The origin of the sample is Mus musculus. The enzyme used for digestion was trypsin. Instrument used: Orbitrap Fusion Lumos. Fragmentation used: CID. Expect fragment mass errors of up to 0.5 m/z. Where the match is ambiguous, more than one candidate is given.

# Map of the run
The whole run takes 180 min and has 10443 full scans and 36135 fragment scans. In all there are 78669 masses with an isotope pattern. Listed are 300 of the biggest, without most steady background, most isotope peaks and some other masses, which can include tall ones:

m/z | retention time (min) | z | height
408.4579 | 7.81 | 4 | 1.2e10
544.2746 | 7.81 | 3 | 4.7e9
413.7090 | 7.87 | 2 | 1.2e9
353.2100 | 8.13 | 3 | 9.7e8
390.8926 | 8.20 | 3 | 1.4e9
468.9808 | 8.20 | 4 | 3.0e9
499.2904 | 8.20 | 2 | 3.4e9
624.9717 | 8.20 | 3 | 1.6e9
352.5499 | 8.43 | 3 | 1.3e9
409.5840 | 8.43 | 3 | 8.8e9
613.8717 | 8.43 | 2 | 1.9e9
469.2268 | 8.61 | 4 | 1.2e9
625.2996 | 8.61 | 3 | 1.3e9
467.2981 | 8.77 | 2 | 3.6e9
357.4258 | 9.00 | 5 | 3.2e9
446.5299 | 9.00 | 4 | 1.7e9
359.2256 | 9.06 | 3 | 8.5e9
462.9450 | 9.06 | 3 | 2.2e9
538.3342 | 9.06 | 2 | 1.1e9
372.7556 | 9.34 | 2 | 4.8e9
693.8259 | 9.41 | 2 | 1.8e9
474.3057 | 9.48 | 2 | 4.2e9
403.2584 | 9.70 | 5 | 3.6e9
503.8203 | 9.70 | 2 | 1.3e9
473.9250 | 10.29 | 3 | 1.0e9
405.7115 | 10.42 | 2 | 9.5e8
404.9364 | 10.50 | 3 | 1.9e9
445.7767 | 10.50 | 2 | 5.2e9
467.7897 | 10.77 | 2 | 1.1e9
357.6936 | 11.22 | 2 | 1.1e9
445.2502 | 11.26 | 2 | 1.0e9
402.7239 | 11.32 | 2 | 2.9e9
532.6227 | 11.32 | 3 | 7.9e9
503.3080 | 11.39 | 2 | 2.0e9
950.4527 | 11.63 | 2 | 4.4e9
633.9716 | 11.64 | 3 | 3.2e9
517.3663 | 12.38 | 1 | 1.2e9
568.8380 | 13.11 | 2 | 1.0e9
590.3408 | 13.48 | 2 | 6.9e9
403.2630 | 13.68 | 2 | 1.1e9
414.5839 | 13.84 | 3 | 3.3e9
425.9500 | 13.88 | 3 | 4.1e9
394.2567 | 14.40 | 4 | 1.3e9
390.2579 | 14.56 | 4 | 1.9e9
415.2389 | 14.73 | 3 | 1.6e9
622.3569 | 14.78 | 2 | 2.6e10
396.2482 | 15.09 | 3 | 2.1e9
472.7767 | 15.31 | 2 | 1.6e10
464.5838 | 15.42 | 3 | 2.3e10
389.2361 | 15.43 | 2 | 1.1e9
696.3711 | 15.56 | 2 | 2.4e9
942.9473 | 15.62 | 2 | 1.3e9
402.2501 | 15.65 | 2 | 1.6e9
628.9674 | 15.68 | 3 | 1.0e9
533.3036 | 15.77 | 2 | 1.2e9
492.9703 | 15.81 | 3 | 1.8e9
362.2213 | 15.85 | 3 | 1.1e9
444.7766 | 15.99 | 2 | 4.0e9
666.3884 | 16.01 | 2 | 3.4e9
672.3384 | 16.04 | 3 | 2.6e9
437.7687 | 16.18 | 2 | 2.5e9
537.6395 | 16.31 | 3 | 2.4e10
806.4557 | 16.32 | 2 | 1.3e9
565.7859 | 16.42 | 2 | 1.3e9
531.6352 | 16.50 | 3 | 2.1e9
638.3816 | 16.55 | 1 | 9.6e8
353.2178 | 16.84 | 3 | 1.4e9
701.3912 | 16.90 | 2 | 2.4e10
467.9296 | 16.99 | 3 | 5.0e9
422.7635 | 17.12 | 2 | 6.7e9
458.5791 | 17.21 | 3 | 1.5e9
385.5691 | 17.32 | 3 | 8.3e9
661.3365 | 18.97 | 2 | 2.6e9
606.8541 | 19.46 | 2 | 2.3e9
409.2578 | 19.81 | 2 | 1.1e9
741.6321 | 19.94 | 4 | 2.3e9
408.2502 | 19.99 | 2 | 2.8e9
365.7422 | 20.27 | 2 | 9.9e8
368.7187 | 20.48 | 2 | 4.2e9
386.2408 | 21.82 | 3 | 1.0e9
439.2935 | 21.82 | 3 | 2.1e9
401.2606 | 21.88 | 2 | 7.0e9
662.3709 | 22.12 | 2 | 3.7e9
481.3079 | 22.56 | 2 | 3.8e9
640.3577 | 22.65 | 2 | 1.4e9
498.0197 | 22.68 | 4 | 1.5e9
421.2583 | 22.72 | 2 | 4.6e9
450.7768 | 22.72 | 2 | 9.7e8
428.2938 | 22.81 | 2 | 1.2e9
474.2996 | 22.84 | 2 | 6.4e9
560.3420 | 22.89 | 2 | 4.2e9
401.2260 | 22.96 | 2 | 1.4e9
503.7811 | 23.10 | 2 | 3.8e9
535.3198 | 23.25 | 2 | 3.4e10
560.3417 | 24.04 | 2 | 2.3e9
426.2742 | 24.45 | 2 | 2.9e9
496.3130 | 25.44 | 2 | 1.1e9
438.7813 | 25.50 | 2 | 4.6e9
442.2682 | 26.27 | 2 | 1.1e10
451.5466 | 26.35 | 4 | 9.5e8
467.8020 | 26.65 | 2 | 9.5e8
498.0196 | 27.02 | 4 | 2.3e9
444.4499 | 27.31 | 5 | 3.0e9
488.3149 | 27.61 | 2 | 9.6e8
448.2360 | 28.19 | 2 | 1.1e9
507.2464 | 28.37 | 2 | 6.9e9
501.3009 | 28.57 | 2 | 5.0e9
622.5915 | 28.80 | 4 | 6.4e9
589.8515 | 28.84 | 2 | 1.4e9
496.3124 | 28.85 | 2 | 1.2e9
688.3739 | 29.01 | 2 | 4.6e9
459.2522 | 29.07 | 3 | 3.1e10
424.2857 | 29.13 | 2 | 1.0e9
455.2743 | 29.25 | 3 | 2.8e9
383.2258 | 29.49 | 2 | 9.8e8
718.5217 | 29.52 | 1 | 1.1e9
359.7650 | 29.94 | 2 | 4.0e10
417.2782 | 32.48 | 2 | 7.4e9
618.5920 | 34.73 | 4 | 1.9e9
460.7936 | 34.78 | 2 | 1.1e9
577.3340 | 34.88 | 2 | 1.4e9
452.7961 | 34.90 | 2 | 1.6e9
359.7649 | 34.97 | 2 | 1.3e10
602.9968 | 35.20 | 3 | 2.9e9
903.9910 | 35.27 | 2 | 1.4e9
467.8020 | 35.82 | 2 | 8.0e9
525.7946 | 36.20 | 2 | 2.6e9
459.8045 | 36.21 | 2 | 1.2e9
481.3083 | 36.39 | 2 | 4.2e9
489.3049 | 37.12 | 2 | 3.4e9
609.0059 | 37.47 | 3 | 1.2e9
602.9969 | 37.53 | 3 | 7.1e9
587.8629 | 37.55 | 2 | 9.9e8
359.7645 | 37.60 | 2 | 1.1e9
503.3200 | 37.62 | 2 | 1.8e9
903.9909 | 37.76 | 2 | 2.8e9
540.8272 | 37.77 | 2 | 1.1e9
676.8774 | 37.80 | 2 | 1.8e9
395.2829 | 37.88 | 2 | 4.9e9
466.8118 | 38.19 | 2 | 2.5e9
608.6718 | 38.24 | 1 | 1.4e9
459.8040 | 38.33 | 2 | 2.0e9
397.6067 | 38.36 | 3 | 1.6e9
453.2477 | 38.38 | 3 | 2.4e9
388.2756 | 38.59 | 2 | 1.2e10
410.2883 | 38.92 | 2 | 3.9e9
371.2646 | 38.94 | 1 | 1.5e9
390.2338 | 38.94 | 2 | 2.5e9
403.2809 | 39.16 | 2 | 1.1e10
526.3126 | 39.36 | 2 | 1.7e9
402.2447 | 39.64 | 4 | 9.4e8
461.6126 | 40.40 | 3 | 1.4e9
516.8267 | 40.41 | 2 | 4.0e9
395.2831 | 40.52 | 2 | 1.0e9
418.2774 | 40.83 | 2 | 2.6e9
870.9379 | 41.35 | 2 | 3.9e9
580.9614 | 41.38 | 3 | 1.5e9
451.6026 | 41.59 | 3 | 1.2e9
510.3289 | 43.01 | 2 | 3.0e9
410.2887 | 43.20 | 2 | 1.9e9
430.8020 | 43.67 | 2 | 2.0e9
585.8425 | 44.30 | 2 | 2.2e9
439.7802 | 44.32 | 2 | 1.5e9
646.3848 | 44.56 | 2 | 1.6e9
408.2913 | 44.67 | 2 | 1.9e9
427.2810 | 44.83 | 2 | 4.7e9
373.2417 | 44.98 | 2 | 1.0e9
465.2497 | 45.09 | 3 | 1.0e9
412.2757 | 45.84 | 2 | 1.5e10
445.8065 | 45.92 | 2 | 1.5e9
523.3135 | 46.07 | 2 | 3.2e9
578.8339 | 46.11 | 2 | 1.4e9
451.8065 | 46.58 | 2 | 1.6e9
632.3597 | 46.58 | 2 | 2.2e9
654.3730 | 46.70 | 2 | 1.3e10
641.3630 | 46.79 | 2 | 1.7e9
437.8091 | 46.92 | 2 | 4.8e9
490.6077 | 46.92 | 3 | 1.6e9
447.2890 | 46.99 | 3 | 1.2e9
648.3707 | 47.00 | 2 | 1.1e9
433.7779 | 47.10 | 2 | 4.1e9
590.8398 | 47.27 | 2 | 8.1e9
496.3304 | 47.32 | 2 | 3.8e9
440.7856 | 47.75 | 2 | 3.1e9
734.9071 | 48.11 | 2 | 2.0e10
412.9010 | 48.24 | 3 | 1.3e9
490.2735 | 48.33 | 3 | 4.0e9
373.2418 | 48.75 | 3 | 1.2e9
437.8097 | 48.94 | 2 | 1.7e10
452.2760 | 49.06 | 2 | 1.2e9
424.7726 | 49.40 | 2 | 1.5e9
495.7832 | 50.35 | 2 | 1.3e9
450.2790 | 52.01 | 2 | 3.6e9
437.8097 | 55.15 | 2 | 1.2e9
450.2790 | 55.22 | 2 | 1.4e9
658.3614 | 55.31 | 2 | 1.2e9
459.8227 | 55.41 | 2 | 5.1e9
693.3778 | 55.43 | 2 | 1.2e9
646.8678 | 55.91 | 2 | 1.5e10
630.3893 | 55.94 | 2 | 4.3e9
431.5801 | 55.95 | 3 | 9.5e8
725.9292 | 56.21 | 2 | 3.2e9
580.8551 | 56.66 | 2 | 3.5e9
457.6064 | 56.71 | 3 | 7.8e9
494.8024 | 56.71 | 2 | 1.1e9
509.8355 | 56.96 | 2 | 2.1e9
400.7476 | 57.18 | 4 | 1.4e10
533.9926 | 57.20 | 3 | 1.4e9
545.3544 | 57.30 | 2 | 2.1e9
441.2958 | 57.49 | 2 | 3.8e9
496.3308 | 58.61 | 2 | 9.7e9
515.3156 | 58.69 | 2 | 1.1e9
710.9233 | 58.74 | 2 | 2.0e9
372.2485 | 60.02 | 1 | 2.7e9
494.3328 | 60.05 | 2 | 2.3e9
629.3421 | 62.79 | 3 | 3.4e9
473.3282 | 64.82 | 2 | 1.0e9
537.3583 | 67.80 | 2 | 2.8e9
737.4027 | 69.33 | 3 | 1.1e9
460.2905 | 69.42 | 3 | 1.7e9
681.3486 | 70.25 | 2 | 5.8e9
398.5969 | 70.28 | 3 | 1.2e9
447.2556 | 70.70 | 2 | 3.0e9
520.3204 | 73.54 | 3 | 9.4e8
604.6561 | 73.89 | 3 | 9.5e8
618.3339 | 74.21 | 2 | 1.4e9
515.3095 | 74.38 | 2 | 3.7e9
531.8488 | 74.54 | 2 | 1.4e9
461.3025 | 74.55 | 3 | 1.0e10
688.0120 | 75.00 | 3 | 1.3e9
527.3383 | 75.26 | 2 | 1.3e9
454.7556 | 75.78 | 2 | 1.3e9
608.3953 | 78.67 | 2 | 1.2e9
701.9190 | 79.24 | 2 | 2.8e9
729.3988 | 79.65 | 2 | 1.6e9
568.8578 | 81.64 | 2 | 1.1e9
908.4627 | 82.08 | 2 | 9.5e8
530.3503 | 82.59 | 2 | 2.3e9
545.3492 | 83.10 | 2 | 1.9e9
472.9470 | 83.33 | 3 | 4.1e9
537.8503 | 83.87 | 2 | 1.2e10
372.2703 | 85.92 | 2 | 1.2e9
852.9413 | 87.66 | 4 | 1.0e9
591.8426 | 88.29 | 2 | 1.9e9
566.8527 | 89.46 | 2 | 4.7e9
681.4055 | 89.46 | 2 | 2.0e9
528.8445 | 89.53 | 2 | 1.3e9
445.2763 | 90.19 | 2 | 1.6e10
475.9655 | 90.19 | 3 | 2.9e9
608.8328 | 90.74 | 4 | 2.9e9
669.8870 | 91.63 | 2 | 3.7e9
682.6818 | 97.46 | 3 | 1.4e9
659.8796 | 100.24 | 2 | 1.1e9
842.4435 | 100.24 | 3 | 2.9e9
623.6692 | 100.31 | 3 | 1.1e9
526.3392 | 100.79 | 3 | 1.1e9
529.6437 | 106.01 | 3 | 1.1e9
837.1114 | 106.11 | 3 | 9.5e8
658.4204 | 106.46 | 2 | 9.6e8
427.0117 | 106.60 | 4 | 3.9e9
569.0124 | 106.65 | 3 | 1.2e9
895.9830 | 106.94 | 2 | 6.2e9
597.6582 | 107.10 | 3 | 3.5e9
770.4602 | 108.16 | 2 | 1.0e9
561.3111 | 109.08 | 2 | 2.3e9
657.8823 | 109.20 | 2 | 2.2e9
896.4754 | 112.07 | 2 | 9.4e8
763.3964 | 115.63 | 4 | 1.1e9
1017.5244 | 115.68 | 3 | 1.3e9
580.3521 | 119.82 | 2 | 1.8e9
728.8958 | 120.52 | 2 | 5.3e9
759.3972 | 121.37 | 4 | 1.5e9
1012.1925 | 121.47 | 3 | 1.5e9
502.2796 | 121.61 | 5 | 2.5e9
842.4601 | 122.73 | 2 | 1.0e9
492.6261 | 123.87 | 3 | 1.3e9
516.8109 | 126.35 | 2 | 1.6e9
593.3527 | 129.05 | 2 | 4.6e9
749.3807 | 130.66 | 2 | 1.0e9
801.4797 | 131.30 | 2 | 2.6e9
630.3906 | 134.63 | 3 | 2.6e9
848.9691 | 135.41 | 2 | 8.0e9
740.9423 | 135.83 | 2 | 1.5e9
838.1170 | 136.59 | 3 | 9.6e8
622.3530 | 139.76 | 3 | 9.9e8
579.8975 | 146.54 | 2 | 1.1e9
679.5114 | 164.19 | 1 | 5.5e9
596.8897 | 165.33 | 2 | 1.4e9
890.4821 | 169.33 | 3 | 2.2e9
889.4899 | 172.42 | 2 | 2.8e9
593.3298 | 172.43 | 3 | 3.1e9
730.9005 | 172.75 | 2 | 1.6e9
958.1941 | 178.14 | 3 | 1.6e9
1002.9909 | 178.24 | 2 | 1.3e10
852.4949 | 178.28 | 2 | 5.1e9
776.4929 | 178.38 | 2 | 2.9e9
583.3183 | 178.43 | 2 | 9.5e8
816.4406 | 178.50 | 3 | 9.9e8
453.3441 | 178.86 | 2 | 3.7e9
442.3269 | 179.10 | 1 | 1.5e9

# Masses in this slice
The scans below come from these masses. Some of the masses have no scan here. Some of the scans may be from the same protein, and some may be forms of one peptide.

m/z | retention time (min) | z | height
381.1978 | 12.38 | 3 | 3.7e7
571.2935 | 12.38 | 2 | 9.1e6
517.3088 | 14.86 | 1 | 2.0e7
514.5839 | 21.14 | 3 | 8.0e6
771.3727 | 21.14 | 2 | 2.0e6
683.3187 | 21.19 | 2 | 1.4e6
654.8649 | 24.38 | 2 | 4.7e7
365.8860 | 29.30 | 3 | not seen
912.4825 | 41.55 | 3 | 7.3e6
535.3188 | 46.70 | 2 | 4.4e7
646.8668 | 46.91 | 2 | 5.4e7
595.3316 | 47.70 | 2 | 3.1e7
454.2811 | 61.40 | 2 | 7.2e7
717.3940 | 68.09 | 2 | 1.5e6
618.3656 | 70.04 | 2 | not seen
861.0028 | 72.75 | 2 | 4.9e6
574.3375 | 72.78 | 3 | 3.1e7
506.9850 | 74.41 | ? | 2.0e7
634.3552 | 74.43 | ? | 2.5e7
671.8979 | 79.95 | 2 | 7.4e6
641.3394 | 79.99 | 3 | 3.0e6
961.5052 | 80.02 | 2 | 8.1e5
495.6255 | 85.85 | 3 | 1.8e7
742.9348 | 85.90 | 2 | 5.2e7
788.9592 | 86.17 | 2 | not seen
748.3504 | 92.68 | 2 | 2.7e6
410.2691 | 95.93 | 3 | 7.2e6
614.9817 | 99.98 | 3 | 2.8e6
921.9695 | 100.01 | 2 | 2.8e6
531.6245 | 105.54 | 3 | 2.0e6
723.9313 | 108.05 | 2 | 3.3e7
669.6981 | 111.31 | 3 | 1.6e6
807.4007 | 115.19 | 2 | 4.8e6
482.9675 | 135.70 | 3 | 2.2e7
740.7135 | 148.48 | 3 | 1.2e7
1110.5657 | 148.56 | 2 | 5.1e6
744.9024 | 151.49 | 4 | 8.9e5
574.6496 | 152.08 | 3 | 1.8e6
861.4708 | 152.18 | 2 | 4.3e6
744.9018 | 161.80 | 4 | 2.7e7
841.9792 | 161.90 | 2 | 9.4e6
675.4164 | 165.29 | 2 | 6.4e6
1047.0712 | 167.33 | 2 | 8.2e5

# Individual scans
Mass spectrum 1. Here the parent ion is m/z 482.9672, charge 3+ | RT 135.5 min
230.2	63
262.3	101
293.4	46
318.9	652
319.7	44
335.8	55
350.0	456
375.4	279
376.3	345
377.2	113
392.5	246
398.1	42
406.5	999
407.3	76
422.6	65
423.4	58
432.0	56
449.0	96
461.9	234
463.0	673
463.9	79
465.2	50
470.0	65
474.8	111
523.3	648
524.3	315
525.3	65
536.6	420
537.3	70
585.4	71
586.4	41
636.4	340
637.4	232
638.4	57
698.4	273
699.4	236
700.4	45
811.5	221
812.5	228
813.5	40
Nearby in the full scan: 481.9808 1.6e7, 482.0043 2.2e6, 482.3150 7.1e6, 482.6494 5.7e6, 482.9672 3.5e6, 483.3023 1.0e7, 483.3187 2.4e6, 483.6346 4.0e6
Peak annotations:
y1+ 376.3
y2+ 523.3
y2++ 262.3
y3+ 636.4
y3++ 318.9
y4++ 375.4
y5++ 432.0
b3+ 585.4
b4+ 698.4
b4++ 350.0
b5+ 811.5
b5++ 406.5
b6++ 463.0
b7++ 536.6
y1+ M+1 377.2
Sequences that fit:
- [TMT6plex]-HAFLILM[Oxidation]K[TMT6plex] (confidence 98%)

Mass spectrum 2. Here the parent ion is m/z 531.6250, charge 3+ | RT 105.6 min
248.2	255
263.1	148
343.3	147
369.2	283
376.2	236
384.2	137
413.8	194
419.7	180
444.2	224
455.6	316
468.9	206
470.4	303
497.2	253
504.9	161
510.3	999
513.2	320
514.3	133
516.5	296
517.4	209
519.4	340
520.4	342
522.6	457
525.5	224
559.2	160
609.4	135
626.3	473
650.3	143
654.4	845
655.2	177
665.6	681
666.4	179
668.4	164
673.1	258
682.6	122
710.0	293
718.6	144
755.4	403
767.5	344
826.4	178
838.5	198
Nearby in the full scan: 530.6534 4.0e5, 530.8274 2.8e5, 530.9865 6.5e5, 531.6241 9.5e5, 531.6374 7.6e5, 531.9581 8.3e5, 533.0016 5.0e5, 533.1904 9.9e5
Peak annotations:
y3+ 369.2
y4+ 497.2
y5+ 626.3
y6+ 755.4
y7+ 826.4
y7++ 413.8
y8++ 470.4
b1+ 343.3
b4+ 654.4
b5+ 767.5
b6+ 838.5
b6++ 419.7
b11++ 710.0
b4+ M+1 655.2
Sequences that fit:
- [TMT6plex]-LPVDLAEEQGHR (confidence 99%)

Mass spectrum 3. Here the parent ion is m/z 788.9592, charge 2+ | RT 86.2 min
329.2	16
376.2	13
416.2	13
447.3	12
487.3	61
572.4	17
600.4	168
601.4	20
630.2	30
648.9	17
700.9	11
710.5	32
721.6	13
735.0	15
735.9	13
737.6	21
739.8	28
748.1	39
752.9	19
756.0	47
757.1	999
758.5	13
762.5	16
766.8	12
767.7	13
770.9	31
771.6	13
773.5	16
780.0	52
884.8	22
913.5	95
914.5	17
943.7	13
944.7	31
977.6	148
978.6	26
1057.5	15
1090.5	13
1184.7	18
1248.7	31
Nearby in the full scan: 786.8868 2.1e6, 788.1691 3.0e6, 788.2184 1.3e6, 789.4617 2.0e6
Peak annotations:
y2+ 447.3
y7+ 977.6
y10+ 1248.7
b3+ 487.3
b4+ 600.4
precursor-H2O++ 780.0
b4+ M+1 601.4
y7+ M+1 978.6
Sequences that fit:
- [TMT6plex]-VSAIPTNM[Oxidation]AAK[TMT6plex] (confidence 99%)

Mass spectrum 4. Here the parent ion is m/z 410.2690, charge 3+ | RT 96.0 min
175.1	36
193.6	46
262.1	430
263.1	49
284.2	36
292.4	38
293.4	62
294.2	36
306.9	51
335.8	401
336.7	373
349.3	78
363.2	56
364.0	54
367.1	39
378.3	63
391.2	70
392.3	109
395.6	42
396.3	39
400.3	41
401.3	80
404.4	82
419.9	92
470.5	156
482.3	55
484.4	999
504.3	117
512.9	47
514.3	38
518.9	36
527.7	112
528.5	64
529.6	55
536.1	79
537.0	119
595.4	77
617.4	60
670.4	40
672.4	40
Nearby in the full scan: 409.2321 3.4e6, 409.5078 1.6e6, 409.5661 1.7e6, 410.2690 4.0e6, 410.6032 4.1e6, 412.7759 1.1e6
Peak annotations:
y1+ 175.1
y2+ 262.1
y3+ 391.2
y4+ 504.3
y5+ 617.4
b5++ 419.9
b6++ 484.4
b7++ 527.7
b2-NH3+ 482.3
b3-NH3+ 595.4
precursor-H2O+++ 404.4
Sequences that fit:
- [TMT6plex]-RLILIESR (confidence 99%)

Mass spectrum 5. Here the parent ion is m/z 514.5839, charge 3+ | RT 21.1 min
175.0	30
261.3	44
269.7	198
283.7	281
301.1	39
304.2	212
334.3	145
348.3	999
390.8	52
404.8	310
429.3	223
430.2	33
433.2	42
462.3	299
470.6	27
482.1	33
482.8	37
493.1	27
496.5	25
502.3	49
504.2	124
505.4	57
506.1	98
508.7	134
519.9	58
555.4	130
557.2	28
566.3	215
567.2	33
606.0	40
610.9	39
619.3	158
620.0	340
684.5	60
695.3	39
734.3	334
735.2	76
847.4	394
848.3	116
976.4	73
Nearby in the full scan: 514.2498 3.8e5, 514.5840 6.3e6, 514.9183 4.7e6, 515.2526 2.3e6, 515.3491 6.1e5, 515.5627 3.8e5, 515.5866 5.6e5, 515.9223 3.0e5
Peak annotations:
y1+ 175.0
y2+ 304.2
y3+ 433.2
y4+ 504.2
y5+ 619.3
y6+ 734.3
y7+ 847.4
y8+ 976.4
y9++ 557.2
b2+ 429.3
b3+ 566.3
b3++ 283.7
b4+ 695.3
b4++ 348.3
b5++ 404.8
b6++ 462.3
b7++ 519.9
b8++ 555.4
b9++ 620.0
b10++ 684.5
b9-H2O++ 610.9
precursor-H2O+++ 508.7
b2+ M+1 430.2
y4+ M+1 505.4
b3+ M+1 567.2
y6+ M+1 735.2
y7+ M+1 848.3
Sequences that fit:
- [TMT6plex]-AQHELDDAEER (confidence 99%)

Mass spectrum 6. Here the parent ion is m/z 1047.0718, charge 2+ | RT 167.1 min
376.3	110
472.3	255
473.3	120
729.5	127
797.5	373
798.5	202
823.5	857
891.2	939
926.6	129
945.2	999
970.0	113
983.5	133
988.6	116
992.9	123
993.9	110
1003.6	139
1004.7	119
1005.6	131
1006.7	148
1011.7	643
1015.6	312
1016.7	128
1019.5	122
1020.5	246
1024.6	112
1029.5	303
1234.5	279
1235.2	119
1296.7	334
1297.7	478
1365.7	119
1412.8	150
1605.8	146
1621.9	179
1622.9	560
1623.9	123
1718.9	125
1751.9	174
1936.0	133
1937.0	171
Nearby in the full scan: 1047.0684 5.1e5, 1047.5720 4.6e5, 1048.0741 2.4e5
Peak annotations:
y1+ 376.3
y8+ 1296.7
y11+ 1621.9
b2+ 472.3
b5+ 797.5
b6+ 926.6
b5+ M+1 798.5
Sequences that fit:
- [TMT6plex]-IEPIDEYC[Carbamidomethyl]VQQLK[TMT6plex] (confidence 55%)

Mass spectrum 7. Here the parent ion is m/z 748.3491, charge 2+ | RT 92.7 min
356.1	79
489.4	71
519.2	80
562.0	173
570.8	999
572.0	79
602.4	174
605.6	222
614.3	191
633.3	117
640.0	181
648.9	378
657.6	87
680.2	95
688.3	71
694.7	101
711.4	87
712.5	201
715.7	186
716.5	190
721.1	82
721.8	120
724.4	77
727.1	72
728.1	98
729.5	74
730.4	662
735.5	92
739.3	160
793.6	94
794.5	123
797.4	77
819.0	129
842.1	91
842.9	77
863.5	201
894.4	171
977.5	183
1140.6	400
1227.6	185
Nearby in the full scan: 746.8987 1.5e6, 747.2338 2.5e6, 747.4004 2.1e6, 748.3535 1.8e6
Peak annotations:
y3+ 356.1
y4+ 519.2
y5+ 633.3
b5+ 735.5
b7+ 863.5
b8+ 977.5
b9+ 1140.6
b10+ 1227.6
precursor-H2O++ 739.3
Sequences that fit:
- [TMT6plex]-ALSSM[Oxidation]GANYSSY (confidence 85%)

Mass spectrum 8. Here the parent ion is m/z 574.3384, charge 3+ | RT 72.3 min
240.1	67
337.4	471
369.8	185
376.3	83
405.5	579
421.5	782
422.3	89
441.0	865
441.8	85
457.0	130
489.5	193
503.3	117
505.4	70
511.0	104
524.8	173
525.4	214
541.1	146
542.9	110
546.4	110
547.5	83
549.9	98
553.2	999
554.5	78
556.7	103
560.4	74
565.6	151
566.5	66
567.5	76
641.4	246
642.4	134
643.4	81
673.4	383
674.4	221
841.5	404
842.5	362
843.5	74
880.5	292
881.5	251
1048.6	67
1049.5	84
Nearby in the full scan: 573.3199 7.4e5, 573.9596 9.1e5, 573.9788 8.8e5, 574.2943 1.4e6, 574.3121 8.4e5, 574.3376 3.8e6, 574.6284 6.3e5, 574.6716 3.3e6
Peak annotations:
y1+ 376.3
y2+ 505.4
y4+ 673.4
y4++ 337.4
y6+ 841.5
y6++ 421.5
y7++ 457.0
y9++ 541.1
b5+ 641.4
b6++ 369.8
b7++ 405.5
b8+ 880.5
b8++ 441.0
b9++ 489.5
b10+ 1048.6
b10++ 524.8
y10-H2O++ 567.5
b5+ M+1 642.4
y4+ M+1 674.4
Sequences that fit:
- [TMT6plex]-TAPAAPAAPAPAEK[TMT6plex] (confidence 90%)

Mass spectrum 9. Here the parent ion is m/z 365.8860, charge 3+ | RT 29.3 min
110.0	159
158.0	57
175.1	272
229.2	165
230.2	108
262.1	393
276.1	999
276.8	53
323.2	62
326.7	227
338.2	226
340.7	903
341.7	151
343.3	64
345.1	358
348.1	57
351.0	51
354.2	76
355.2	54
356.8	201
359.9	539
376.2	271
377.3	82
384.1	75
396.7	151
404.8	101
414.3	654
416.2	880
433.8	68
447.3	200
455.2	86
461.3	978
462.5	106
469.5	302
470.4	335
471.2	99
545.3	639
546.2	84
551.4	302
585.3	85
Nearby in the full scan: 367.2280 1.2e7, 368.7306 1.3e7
Peak annotations:
y1+ 175.1
y3+ 345.1
y4+ 416.2
y5+ 545.3
b1+ 343.3
b2+ 414.3
b3+ 551.4
b3++ 276.1
b4++ 340.7
b5++ 376.2
b6++ 404.8
b7++ 461.3
y1-NH3+ 158.0
precursor-H2O+++ 359.9
imm H 110.0
y5+ M+1 546.2
Sequences that fit:
- [TMT6plex]-LAHEAGLR (confidence 99%)

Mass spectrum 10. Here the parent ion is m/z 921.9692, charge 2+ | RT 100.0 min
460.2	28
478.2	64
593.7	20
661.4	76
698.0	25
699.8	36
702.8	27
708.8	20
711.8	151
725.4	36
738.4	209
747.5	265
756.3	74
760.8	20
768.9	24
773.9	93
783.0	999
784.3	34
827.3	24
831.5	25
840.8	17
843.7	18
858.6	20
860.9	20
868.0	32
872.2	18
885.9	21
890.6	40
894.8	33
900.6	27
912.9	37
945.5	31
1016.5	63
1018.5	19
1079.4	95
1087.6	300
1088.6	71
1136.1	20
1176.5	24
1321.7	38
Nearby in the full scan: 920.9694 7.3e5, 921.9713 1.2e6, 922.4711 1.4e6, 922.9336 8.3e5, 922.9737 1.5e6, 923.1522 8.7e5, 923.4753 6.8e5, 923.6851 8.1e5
Peak annotations:
y7+ 756.3
y8+ 827.3
b8+ 945.5
b9+ 1016.5
b10+ 1087.6
b12+ 1321.7
b13++ 711.8
b14++ 747.5
b15++ 783.0
b15-H2O++ 773.9
y7-H2O+ or b14-H2O++ 738.4
precursor-H2O++ 912.9
b10+ M+1 1088.6
Sequences that fit:
- [TMT6plex]-TGPAGGFQAAPHTAAPY (confidence 99%)

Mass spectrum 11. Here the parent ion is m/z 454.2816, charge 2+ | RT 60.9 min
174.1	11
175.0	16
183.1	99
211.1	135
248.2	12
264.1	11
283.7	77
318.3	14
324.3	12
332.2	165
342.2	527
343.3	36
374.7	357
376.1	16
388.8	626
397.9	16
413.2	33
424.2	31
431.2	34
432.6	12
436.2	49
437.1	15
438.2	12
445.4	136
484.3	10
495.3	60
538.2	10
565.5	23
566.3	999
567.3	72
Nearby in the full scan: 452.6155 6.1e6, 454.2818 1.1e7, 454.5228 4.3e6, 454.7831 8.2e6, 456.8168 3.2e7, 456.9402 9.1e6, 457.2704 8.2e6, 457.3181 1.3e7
Peak annotations:
y3+ 342.2
y4+ 413.2
b2+ 424.2
b3+ 495.3
b4+ 566.3
b4++ 283.7
b5++ 332.2
b6++ 388.8
precursor-H2O++ 445.4
b4+ M+1 567.3
Sequences that fit:
- [TMT6plex]-GHAAPIL (confidence 95%)

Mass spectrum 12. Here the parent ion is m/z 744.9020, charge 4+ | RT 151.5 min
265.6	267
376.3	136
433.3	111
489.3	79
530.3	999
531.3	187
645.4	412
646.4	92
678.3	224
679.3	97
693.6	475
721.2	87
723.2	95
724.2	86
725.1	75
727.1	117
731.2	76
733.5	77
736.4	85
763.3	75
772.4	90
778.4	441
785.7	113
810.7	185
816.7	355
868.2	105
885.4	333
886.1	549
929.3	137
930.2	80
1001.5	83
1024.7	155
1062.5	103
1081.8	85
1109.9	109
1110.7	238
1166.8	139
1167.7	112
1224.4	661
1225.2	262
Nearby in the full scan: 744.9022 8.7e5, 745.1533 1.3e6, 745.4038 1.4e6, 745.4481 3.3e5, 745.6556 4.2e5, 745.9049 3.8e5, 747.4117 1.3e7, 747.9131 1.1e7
Peak annotations:
y1+ 376.3
y2+ 433.3
y3+ 530.3
y3++ 265.6
y4+ 645.4
b10++ 693.6
b12++ 785.7
b14++ 885.4
b15++ 929.3
b17++ 1081.8
b19++ 1166.8
b20++ 1224.4
y3+ M+1 531.3
y4+ M+1 646.4
Sequences that fit:
- [TMT6plex]-VLTPTQVM[Oxidation]NRPSSISW[Trp->Kynurenin]DGLDPGK[TMT6plex] (confidence 60%)
- [TMT6plex]-VLTP[Oxidation]TQVMNRPSSISW[Trp->Kynurenin]DGLDPGK[TMT6plex] (confidence 25%)
Same sequence; the site is what is uncertain.

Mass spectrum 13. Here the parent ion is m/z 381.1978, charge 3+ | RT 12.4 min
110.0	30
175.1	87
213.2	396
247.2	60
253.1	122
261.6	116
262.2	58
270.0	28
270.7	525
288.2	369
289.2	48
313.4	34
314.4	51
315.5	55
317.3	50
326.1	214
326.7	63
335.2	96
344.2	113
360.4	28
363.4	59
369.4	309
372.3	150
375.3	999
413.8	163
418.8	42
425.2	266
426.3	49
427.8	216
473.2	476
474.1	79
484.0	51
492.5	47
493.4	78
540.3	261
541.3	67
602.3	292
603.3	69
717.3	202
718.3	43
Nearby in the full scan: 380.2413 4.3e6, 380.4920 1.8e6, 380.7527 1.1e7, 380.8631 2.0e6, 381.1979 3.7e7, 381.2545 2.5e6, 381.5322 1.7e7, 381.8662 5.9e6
Peak annotations:
y1+ 175.1
y2+ 288.2
y3+ 425.2
y3++ 213.2
y4+ 540.3
y4++ 270.7
y5++ 335.2
b1+ 344.2
b2+ 473.2
b3+ 602.3
b4+ 717.3
b5++ 427.8
y5-H2O++ 326.1
b5-H2O++ 418.8
precursor-H2O+++ 375.3
imm H 110.0
y3+ M+1 426.3
b2+ M+1 474.1
y4+ M+1 541.3
b3+ M+1 603.3
b4+ M+1 718.3
Sequences that fit:
- [TMT6plex]-NEEDHLR (confidence 99%)

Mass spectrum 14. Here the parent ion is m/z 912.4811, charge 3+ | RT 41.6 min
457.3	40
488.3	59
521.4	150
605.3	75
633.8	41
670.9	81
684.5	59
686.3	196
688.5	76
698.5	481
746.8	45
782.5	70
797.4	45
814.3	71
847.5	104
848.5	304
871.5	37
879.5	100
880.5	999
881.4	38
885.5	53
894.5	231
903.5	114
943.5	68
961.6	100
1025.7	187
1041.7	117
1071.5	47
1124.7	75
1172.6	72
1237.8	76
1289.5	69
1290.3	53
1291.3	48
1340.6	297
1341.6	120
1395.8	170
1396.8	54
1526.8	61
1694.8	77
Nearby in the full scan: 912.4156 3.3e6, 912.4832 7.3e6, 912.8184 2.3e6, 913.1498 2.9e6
Peak annotations:
y4+ 488.3
y6+ 686.3
y7+ 814.3
y8+ 943.5
y9+ 1071.5
y10+ 1172.6
y12+ 1340.6
y12++ 670.9
y14+ 1526.8
y16+ 1694.8
b2+ 688.5
b4++ 457.3
b5+ 1041.7
b5++ 521.4
b7++ 605.3
b8++ 633.8
b9+ 1395.8
b9++ 698.5
b10++ 746.8
b11++ 782.5
b14++ 961.6
b15++ 1025.7
b17++ 1124.7
b19++ 1237.8
y7-NH3+ 797.4
a4+ 885.5
y12+ M+1 1341.6
b9+ M+1 1396.8
Sequences that fit:
- [TMT6plex]-TK[TMT6plex]PQQPAGEPATQEQPTPESR (confidence 99%)

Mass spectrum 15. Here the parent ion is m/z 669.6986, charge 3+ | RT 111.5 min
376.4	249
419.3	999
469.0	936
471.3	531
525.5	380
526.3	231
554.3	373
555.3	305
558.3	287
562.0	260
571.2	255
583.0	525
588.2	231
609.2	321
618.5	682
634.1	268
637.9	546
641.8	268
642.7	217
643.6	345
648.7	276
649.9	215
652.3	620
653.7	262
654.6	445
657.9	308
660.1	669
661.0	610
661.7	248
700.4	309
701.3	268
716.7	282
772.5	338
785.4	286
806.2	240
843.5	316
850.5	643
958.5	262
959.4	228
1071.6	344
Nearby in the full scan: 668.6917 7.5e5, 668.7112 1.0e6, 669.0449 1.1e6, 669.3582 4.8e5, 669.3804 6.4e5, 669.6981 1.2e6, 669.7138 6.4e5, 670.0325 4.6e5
Peak annotations:
y6+ 558.3
y8+ 772.5
y9+ 843.5
y10+ 958.5
y11+ 1071.6
y13++ 654.6
b3+ 571.2
b4+ 700.4
b5++ 419.3
b6++ 469.0
b7++ 525.5
b8++ 583.0
b9++ 618.5
b3-NH3+ 554.3
Sequences that fit:
- [TMT6plex]-INNEHVIDATLTGGPAR (confidence 99%)

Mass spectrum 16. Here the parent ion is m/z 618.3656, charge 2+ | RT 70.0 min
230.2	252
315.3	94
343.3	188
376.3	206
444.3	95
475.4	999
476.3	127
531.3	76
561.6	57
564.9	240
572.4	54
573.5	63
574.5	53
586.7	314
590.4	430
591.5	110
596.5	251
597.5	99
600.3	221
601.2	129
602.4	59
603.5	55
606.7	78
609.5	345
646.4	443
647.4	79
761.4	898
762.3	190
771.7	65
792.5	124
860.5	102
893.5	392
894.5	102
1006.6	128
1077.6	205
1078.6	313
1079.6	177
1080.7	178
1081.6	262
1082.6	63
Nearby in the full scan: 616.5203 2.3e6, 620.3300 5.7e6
Peak annotations:
y1+ 376.3
y2+ 475.4
y3+ 590.4
y5+ 792.5
y6+ 893.5
b1+ 343.3
b2+ 444.3
b3+ 531.3
b4+ 646.4
b5+ 761.4
b6+ 860.5
y3-H2O+ 572.4
y3-NH3+ 573.5
a1+ 315.3
precursor-H2O++ 609.5
y2+ M+1 476.3
y3+ M+1 591.5
b4+ M+1 647.4
b5+ M+1 762.3
y6+ M+1 894.5
Sequences that fit:
- [TMT6plex]-LTSDDVK[TMT6plex] (confidence 99%)

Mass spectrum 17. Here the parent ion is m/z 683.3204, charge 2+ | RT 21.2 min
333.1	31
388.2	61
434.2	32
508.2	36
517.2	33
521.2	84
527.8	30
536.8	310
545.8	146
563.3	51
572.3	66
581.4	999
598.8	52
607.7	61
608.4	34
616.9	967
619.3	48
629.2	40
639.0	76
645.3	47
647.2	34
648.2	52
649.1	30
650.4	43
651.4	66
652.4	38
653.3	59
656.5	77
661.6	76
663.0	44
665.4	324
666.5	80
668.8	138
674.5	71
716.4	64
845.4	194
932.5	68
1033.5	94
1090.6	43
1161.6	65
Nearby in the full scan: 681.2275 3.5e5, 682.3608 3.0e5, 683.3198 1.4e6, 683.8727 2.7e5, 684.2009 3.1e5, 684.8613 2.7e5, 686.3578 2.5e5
Peak annotations:
y4+ 333.1
y5+ 434.2
y6+ 521.2
b5+ 645.3
b6+ 716.4
b7+ 845.4
b8+ 932.5
b9+ 1033.5
b10+ 1090.6
b11+ 1161.6
precursor-H2O++ 674.5
Sequences that fit:
- [TMT6plex]-AGEASAESTGAAD (confidence 90%)

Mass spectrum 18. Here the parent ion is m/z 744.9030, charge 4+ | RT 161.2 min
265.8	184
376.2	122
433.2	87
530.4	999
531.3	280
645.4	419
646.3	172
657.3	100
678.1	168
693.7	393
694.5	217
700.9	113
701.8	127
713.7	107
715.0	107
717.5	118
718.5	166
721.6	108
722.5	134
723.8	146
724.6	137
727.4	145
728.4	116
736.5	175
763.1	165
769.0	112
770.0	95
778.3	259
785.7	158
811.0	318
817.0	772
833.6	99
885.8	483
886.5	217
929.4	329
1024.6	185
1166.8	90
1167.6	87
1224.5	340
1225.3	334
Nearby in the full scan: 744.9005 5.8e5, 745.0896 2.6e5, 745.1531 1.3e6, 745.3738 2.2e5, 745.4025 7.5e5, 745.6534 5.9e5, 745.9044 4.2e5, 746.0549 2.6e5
Peak annotations: no ion series assigned
Sequences that fit: unassigned

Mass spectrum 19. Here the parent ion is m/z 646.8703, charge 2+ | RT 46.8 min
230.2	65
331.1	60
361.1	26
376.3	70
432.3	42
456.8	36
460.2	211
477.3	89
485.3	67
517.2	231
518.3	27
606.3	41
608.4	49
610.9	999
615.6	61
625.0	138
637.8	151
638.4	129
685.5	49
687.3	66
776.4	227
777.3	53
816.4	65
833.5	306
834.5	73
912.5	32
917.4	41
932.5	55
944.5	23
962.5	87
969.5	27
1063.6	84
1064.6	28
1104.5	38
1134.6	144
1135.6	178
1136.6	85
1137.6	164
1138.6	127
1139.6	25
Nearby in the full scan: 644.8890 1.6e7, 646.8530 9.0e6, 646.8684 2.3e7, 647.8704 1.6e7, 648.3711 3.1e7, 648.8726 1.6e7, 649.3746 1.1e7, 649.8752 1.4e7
Peak annotations:
y1+ 376.3
y2+ 477.3
y3+ 608.4
y5+ 776.4
y6+ 833.5
y7+ 962.5
b2+ 460.2
b3+ 517.2
b5+ 685.5
b7+ 917.4
y7-H2O+ 944.5
a2+ 432.3
precursor-H2O++ 637.8
b3+ M+1 518.3
y5+ M+1 777.3
y6+ M+1 834.5
Sequences that fit:
- [TMT6plex]-TEGPAMTK[TMT6plex] (confidence 98%)

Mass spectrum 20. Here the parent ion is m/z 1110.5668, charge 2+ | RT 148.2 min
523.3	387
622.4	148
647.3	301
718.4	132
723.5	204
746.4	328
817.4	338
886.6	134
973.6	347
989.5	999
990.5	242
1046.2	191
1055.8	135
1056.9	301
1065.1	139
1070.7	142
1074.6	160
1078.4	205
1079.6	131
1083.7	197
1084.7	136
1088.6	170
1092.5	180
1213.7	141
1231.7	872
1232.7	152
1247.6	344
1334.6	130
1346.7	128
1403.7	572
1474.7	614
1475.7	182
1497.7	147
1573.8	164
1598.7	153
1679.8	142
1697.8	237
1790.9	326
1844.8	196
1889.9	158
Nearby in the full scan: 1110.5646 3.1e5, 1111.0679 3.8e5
Peak annotations:
y2+ 523.3
y3+ 622.4
y4+ 723.5
y5+ 886.6
y6+ 973.6
y8+ 1231.7
y9+ 1346.7
y10+ 1403.7
y11+ 1474.7
y12+ 1573.8
y14+ 1790.9
y15+ 1889.9
b4+ 647.3
b5+ 746.4
b6+ 817.4
b8+ 989.5
b10+ 1247.6
b11+ 1334.6
b12+ 1497.7
b13+ 1598.7
b14+ 1697.8
b15+ 1844.8
y8-H2O+ 1213.7
b14-H2O+ 1679.8
a5+ 718.4
b8+ M+1 990.5
y8+ M+1 1232.7
y11+ M+1 1475.7
Sequences that fit:
- [TMT6plex]-TVGC[Carbamidomethyl]VAGDEESYTVFK[TMT6plex] (confidence 99%)

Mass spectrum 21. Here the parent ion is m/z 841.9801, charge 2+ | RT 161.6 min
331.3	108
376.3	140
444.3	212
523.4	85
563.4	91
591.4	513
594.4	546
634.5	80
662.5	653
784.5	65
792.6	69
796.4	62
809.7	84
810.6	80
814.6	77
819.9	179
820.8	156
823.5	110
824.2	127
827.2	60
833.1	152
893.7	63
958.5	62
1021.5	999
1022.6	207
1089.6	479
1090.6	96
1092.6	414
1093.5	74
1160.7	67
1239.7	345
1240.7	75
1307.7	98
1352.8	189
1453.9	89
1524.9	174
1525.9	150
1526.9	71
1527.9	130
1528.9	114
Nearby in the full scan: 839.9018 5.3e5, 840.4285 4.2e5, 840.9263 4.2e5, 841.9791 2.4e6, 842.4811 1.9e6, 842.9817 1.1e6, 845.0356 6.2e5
Peak annotations:
y1+ 376.3
y2+ 523.4
y3+ 594.4
y5+ 823.5
y7+ 1021.5
y8+ 1092.6
y9+ 1239.7
y10+ 1352.8
b1+ 331.3
b2+ 444.3
b3+ 591.4
b4+ 662.5
b8+ 1089.6
b9+ 1160.7
b10+ 1307.7
a3+ 563.4
a4+ 634.5
precursor-H2O++ 833.1
y7+ M+1 1022.6
b8+ M+1 1090.6
y8+ M+1 1093.5
y9+ M+1 1240.7
Sequences that fit:
- [TMT6plex]-TLFAPTNDAFK[TMT6plex] (confidence 99%)

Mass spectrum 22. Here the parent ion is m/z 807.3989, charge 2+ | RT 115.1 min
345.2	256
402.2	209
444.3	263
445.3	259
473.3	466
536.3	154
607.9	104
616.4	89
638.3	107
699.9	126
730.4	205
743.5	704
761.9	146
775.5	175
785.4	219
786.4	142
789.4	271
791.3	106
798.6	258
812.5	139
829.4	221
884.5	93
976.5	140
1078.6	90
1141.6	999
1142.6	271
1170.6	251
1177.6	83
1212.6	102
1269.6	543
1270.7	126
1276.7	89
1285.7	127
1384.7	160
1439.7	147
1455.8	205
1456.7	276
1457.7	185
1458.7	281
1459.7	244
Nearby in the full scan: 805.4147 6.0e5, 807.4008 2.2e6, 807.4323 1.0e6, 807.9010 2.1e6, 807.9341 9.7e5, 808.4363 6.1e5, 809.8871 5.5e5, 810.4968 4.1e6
Peak annotations:
y6+ 638.3
y7+ 785.4
y8+ 884.5
y10+ 1141.6
y11+ 1212.6
y12+ 1269.6
b1+ 345.2
b2+ 402.2
b3+ 473.3
b5+ 730.4
b6+ 829.4
b7+ 976.5
b10+ 1177.6
b11+ 1276.7
b12+ 1439.7
precursor-H2O++ 798.6
y7+ M+1 786.4
y10+ M+1 1142.6
y12+ M+1 1270.7
Sequences that fit:
- [TMT6plex]-DGAPC[Carbamidomethyl]VFGGSVYR (confidence 99%)

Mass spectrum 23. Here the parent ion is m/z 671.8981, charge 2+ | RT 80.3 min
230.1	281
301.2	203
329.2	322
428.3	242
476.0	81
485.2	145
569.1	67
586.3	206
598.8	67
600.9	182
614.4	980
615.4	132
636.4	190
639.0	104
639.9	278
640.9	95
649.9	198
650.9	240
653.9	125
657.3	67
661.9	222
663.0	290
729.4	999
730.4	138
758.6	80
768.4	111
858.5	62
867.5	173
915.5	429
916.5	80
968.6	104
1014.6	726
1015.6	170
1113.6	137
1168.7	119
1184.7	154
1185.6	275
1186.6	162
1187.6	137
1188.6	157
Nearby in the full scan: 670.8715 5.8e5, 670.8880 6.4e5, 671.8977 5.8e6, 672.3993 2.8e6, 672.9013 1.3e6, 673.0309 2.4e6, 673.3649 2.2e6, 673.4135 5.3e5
Peak annotations:
y7+ 729.4
y8+ 858.5
y9+ 915.5
y10+ 1014.6
b1+ 329.2
b2+ 428.3
b4+ 614.4
b6+ 768.4
b7+ 867.5
b8+ 968.6
b10+ 1168.7
a1+ 301.2
a4+ 586.3
precursor-H2O++ 663.0
y7+ M+1 730.4
y9+ M+1 916.5
y10+ M+1 1015.6
Sequences that fit:
- [TMT6plex]-VVGEPGVTVTR (confidence 99%)

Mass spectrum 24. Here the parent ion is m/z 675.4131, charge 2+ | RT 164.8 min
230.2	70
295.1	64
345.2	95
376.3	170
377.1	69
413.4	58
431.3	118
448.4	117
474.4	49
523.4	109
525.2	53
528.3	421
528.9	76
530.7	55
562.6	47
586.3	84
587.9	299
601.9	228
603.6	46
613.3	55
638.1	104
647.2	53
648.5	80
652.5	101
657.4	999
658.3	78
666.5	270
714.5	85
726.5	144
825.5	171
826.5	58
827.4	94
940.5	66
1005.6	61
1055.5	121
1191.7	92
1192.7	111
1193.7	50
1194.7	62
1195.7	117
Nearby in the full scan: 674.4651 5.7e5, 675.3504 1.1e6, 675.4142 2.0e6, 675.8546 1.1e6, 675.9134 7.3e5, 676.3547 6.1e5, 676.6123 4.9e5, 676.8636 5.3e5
Peak annotations:
y1+ 376.3
y2+ 523.4
y6+ 1005.6
b1+ 345.2
b3+ 586.3
b4+ 714.5
b5+ 827.4
precursor-H2O++ 666.5
Sequences that fit:
- [TMT6plex]-DLQQLFK[TMT6plex] (confidence 90%)

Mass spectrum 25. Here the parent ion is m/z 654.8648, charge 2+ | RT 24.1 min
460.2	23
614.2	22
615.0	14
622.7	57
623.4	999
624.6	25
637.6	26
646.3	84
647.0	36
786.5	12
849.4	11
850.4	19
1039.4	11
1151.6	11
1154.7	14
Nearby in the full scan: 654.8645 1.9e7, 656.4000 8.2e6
Peak annotations:
b4+ 614.2
Sequences that fit:
- [TMT6plex]-TEGPAM[Oxidation]TK[TMT6plex] (confidence 90%)

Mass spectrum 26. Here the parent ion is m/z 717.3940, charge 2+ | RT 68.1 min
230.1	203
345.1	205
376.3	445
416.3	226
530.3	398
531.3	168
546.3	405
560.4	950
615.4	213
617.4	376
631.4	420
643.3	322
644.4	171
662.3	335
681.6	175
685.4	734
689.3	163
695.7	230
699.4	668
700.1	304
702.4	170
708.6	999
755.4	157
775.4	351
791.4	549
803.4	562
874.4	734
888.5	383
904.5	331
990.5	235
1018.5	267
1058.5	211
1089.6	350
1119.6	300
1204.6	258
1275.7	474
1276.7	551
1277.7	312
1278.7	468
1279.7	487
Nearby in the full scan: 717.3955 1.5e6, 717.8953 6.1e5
Peak annotations:
y1+ 376.3
y3+ 560.4
y4+ 631.4
y5+ 791.4
y6+ 904.5
y7+ 1018.5
y8+ 1089.6
b1+ 345.1
b2+ 416.3
b3+ 530.3
b4+ 643.3
b5+ 803.4
b6+ 874.4
b8+ 1058.5
a4+ 615.4
precursor-H2O++ 708.6
b3+ M+1 531.3
b4+ M+1 644.4
Sequences that fit:
- [TMT6plex]-DANLC[Carbamidomethyl]APSK[TMT6plex] (confidence 99%)

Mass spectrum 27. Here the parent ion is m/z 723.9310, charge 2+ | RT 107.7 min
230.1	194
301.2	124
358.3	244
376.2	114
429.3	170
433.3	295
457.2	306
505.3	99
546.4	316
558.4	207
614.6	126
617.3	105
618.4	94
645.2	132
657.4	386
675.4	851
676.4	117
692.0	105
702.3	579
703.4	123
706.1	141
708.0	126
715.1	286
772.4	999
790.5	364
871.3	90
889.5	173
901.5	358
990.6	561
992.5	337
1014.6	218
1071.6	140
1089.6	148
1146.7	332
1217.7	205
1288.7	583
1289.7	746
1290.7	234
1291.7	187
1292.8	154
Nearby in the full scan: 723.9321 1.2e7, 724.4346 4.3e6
Peak annotations:
y1+ 376.2
y2+ 433.3
y3+ 546.4
y4+ 675.4
y5+ 790.5
y6+ 889.5
y7+ 990.6
y8+ 1089.6
y9+ 1146.7
b1+ 301.2
b2+ 358.3
b3+ 457.2
b4+ 558.4
b5+ 657.4
b6+ 772.4
b7+ 901.5
b8+ 1014.6
b9+ 1071.6
a3+ 429.3
precursor-H2O++ 715.1
y4+ M+1 676.4
Sequences that fit:
- [TMT6plex]-AGVTVDELGK[TMT6plex] (confidence 99%)

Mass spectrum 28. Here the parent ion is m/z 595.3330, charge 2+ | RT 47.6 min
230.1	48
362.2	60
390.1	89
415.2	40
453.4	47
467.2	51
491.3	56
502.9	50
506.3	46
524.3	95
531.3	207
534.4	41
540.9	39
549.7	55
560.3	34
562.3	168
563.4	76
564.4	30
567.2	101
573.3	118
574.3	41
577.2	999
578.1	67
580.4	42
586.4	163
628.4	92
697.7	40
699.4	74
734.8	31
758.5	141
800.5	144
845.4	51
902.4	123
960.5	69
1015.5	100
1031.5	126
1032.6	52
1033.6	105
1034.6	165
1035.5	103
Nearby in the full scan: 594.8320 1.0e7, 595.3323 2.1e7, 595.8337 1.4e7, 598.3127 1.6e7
Peak annotations:
y5+ 531.3
y6+ 628.4
y7+ 699.4
y8+ 800.5
b1+ 390.1
b2+ 491.3
b3+ 562.3
b5+ 758.5
b6+ 845.4
b7+ 902.4
b8+ 1015.5
y4-NH3+ 415.2
a1+ 362.2
a3+ 534.4
precursor-H2O++ 586.4
b3+ M+1 563.4
Sequences that fit:
- [TMT6plex]-C[Carbamidomethyl]TAPVSGLR (confidence 99%)

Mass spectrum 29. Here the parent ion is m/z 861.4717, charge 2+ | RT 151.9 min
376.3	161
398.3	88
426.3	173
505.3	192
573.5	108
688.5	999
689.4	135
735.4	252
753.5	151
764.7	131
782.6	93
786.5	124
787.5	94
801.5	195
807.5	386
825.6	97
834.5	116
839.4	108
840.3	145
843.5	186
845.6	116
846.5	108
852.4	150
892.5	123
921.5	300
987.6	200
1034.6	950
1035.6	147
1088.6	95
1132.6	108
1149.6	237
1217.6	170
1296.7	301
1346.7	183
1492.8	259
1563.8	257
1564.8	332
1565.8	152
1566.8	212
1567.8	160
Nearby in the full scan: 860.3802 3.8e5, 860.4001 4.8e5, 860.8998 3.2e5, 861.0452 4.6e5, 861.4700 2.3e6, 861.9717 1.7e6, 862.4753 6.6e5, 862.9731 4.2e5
Peak annotations:
y1+ 376.3
y2+ 505.3
y4+ 735.4
y6+ 921.5
y7+ 1034.6
y8+ 1149.6
y9+ 1296.7
b2+ 426.3
b3+ 573.5
b4+ 688.5
b5+ 801.5
b7+ 987.6
b8+ 1088.6
b9+ 1217.6
b10+ 1346.7
y8-NH3+ 1132.6
a2+ 398.3
precursor-H2O++ 852.4
b4+ M+1 689.4
y7+ M+1 1035.6
Sequences that fit:
- [TMT6plex]-PVFDLGETEEK[TMT6plex] (confidence 99%)

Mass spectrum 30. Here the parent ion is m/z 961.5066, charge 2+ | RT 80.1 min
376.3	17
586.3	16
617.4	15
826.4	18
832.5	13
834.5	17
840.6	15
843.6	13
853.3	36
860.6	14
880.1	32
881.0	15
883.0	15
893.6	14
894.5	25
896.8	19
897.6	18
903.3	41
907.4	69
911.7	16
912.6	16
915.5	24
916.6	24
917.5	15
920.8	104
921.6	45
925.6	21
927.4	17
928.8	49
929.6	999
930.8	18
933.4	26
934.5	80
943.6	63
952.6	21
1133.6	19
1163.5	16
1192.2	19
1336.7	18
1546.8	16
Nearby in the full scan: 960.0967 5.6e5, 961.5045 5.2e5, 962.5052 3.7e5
Peak annotations:
b7+ 915.5
b9+ 1133.6
precursor-H2O++ 952.6
Sequences that fit:
- [TMT6plex]-LNEGNSAM[Oxidation]ANGIEK[TMT6plex] (confidence 90%)

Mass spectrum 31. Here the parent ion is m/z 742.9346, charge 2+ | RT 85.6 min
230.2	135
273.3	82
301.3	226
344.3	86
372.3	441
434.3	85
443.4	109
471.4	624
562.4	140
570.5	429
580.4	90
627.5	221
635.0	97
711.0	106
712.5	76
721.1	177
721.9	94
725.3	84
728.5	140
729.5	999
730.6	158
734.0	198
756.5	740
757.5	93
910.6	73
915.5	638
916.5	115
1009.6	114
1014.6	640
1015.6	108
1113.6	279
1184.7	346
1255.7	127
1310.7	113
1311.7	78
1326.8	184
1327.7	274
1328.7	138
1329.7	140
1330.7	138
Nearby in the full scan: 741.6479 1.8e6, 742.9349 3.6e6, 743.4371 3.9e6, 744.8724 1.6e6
Compared with scan 23, this peptide measures about 142.07 Da heavier. The peaks in common include scan 23's y7+, y9+ and y10+. Shifted by that mass: that scan's b1+ to 471.4 (b3+ here), b2+ to 570.5 (b4+ here), b4+ to 756.5 (b6+ here), b6+ to 910.6 (b8+ here), b7+ to 1009.6 (b9+ here).
Peak annotations:
y7+ 729.5
y9+ 915.5
y10+ 1014.6
y11+ 1113.6
y12+ 1184.7
b1+ 301.3
b2+ 372.3
b3+ 471.4
b4+ 570.5
b5+ 627.5
b6+ 756.5
b8+ 910.6
b9+ 1009.6
b12+ 1310.7
y7-NH3+ 712.5
a1+ 273.3
a2+ 344.3
a3+ 443.4
a6+ 728.5
precursor-H2O++ 734.0
y7+ M+1 730.6
b6+ M+1 757.5
y9+ M+1 916.5
y10+ M+1 1015.6
b12+ M+1 1311.7
Sequences that fit:
- [TMT6plex]-AAVVGEPGVTVTR (confidence 99%)

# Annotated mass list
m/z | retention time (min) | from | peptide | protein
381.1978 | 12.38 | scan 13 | [TMT6plex]-NEEDHLR | Ckm (or a close relative)
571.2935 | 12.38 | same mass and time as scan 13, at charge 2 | [TMT6plex]-NEEDHLR | Ckm (or a close relative)
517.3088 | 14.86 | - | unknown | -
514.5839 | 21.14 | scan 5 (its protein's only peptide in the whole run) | [TMT6plex]-AQHELDDAEER | Myh7b (rests on one peptide)
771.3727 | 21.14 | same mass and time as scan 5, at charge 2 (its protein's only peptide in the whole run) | [TMT6plex]-AQHELDDAEER | Myh7b (rests on one peptide)
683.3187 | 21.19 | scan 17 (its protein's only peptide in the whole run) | [TMT6plex]-AGEASAESTGAAD | Basp1 (rests on one peptide)
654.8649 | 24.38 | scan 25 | [TMT6plex]-TEGPAM[Oxidation]TK[TMT6plex] | Postn
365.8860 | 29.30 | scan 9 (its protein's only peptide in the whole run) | [TMT6plex]-LAHEAGLR | Tbc1d2 (rests on one peptide)
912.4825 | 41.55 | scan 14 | [TMT6plex]-TK[TMT6plex]PQQPAGEPATQEQPTPESR | Rph3a
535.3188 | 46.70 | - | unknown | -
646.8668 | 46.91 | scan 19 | [TMT6plex]-TEGPAMTK[TMT6plex] | Postn
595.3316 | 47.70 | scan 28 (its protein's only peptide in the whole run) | [TMT6plex]-C[Carbamidomethyl]TAPVSGLR | A1bg (rests on one peptide)
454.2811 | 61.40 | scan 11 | [TMT6plex]-GHAAPIL | Tkt (or a close relative)
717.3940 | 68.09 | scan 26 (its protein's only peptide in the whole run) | [TMT6plex]-DANLC[Carbamidomethyl]APSK[TMT6plex] | Senp7 (rests on one peptide)
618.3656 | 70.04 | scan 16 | [TMT6plex]-LTSDDVK[TMT6plex] | Rps13
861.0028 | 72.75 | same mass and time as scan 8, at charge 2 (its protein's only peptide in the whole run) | [TMT6plex]-TAPAAPAAPAPAEK[TMT6plex] | H1-4 (rests on one peptide)
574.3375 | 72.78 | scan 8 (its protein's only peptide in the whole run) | [TMT6plex]-TAPAAPAAPAPAEK[TMT6plex] | H1-4 (rests on one peptide)
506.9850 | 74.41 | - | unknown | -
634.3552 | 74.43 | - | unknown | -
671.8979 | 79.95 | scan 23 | [TMT6plex]-VVGEPGVTVTR | Tkt
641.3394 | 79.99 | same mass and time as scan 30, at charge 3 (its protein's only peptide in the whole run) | [TMT6plex]-LNEGNSAM[Oxidation]ANGIEK[TMT6plex] | Septin9 (rests on one peptide)
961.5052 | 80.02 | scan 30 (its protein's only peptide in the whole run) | [TMT6plex]-LNEGNSAM[Oxidation]ANGIEK[TMT6plex] | Septin9 (rests on one peptide)
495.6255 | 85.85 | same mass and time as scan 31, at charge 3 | [TMT6plex]-AAVVGEPGVTVTR | Tkt
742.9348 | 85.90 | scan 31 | [TMT6plex]-AAVVGEPGVTVTR | Tkt
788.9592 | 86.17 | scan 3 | [TMT6plex]-VSAIPTNM[Oxidation]AAK[TMT6plex] | Zfr
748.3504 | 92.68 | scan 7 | [TMT6plex]-ALSSM[Oxidation]GANYSSY | Tnnt3
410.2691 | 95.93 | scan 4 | [TMT6plex]-RLILIESR | Rps13
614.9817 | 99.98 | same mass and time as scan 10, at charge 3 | [TMT6plex]-TGPAGGFQAAPHTAAPY | Rph3a
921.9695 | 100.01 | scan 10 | [TMT6plex]-TGPAGGFQAAPHTAAPY | Rph3a
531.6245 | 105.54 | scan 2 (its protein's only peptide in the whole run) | [TMT6plex]-LPVDLAEEQGHR | Cdkn2b (rests on one peptide)
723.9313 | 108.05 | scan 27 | [TMT6plex]-AGVTVDELGK[TMT6plex] | Pebp1
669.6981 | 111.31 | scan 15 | [TMT6plex]-INNEHVIDATLTGGPAR | Kmt2d
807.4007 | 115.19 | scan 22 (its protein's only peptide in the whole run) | [TMT6plex]-DGAPC[Carbamidomethyl]VFGGSVYR | Ccn2 (rests on one peptide)
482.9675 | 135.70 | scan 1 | [TMT6plex]-HAFLILM[Oxidation]K[TMT6plex] | Cyp2f2
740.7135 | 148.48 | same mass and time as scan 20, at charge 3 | [TMT6plex]-TVGC[Carbamidomethyl]VAGDEESYTVFK[TMT6plex] | Ckm
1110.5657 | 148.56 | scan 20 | [TMT6plex]-TVGC[Carbamidomethyl]VAGDEESYTVFK[TMT6plex] | Ckm
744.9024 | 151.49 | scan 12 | [TMT6plex]-VLTPTQVM[Oxidation]NRPSSISW[Trp->Kynurenin]DGLDPGK[TMT6plex] (site uncertain) | Pebp1
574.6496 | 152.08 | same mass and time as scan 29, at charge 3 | [TMT6plex]-PVFDLGETEEK[TMT6plex] | Madd
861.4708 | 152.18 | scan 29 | [TMT6plex]-PVFDLGETEEK[TMT6plex] | Madd
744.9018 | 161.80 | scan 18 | unknown | -
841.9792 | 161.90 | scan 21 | [TMT6plex]-TLFAPTNDAFK[TMT6plex] | Postn
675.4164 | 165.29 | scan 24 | [TMT6plex]-DLQQLFK[TMT6plex] | Kmt2d (or a close relative)
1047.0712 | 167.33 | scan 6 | [TMT6plex]-IEPIDEYC[Carbamidomethyl]VQQLK[TMT6plex] (uncertain) | Hsp90aa1, if the peptide is right

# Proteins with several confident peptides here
- Scans 4 and 16: 2 peptides of Small ribosomal subunit protein uS15 (Rps13, P62301). These scans cover residues 28-34 and 114-121 of its 151 residues.
- Scans 10 and 14: 2 peptides of Rabphilin-3A (Rph3a, P47708). These scans cover residues 172-192 and 334-350 of its 681 residues.
- Scans 11, 23 and 31: 3 peptides of Transketolase (Tkt, P40142). These scans cover residues 76-82 and 574-586 of its 623 residues. 1 of the peptides could also come from a close relative.
- Scans 12 and 27: 2 peptides of Phosphatidylethanolamine-binding protein 1 (Pebp1, P70296). These scans cover residues 30-62 of its 187 residues.
- Scans 13 and 20: 2 peptides of Creatine kinase M-type (Ckm, P07310). These scans cover residues 71-86 and 230-236 of its 381 residues. 1 of the peptides could also come from a close relative.
- Scans 15 and 24: 2 peptides of Histone-lysine N-methyltransferase 2D (Kmt2d, Q6PDK2). These scans cover residues 1847-1853 and 5506-5522 of its 5588 residues. 1 of the peptides could also come from a close relative.
- Scans 19, 21 and 25: 2 peptides of Periostin (Postn, Q62009). These scans cover residues 534-544 and 697-704 of its 838 residues.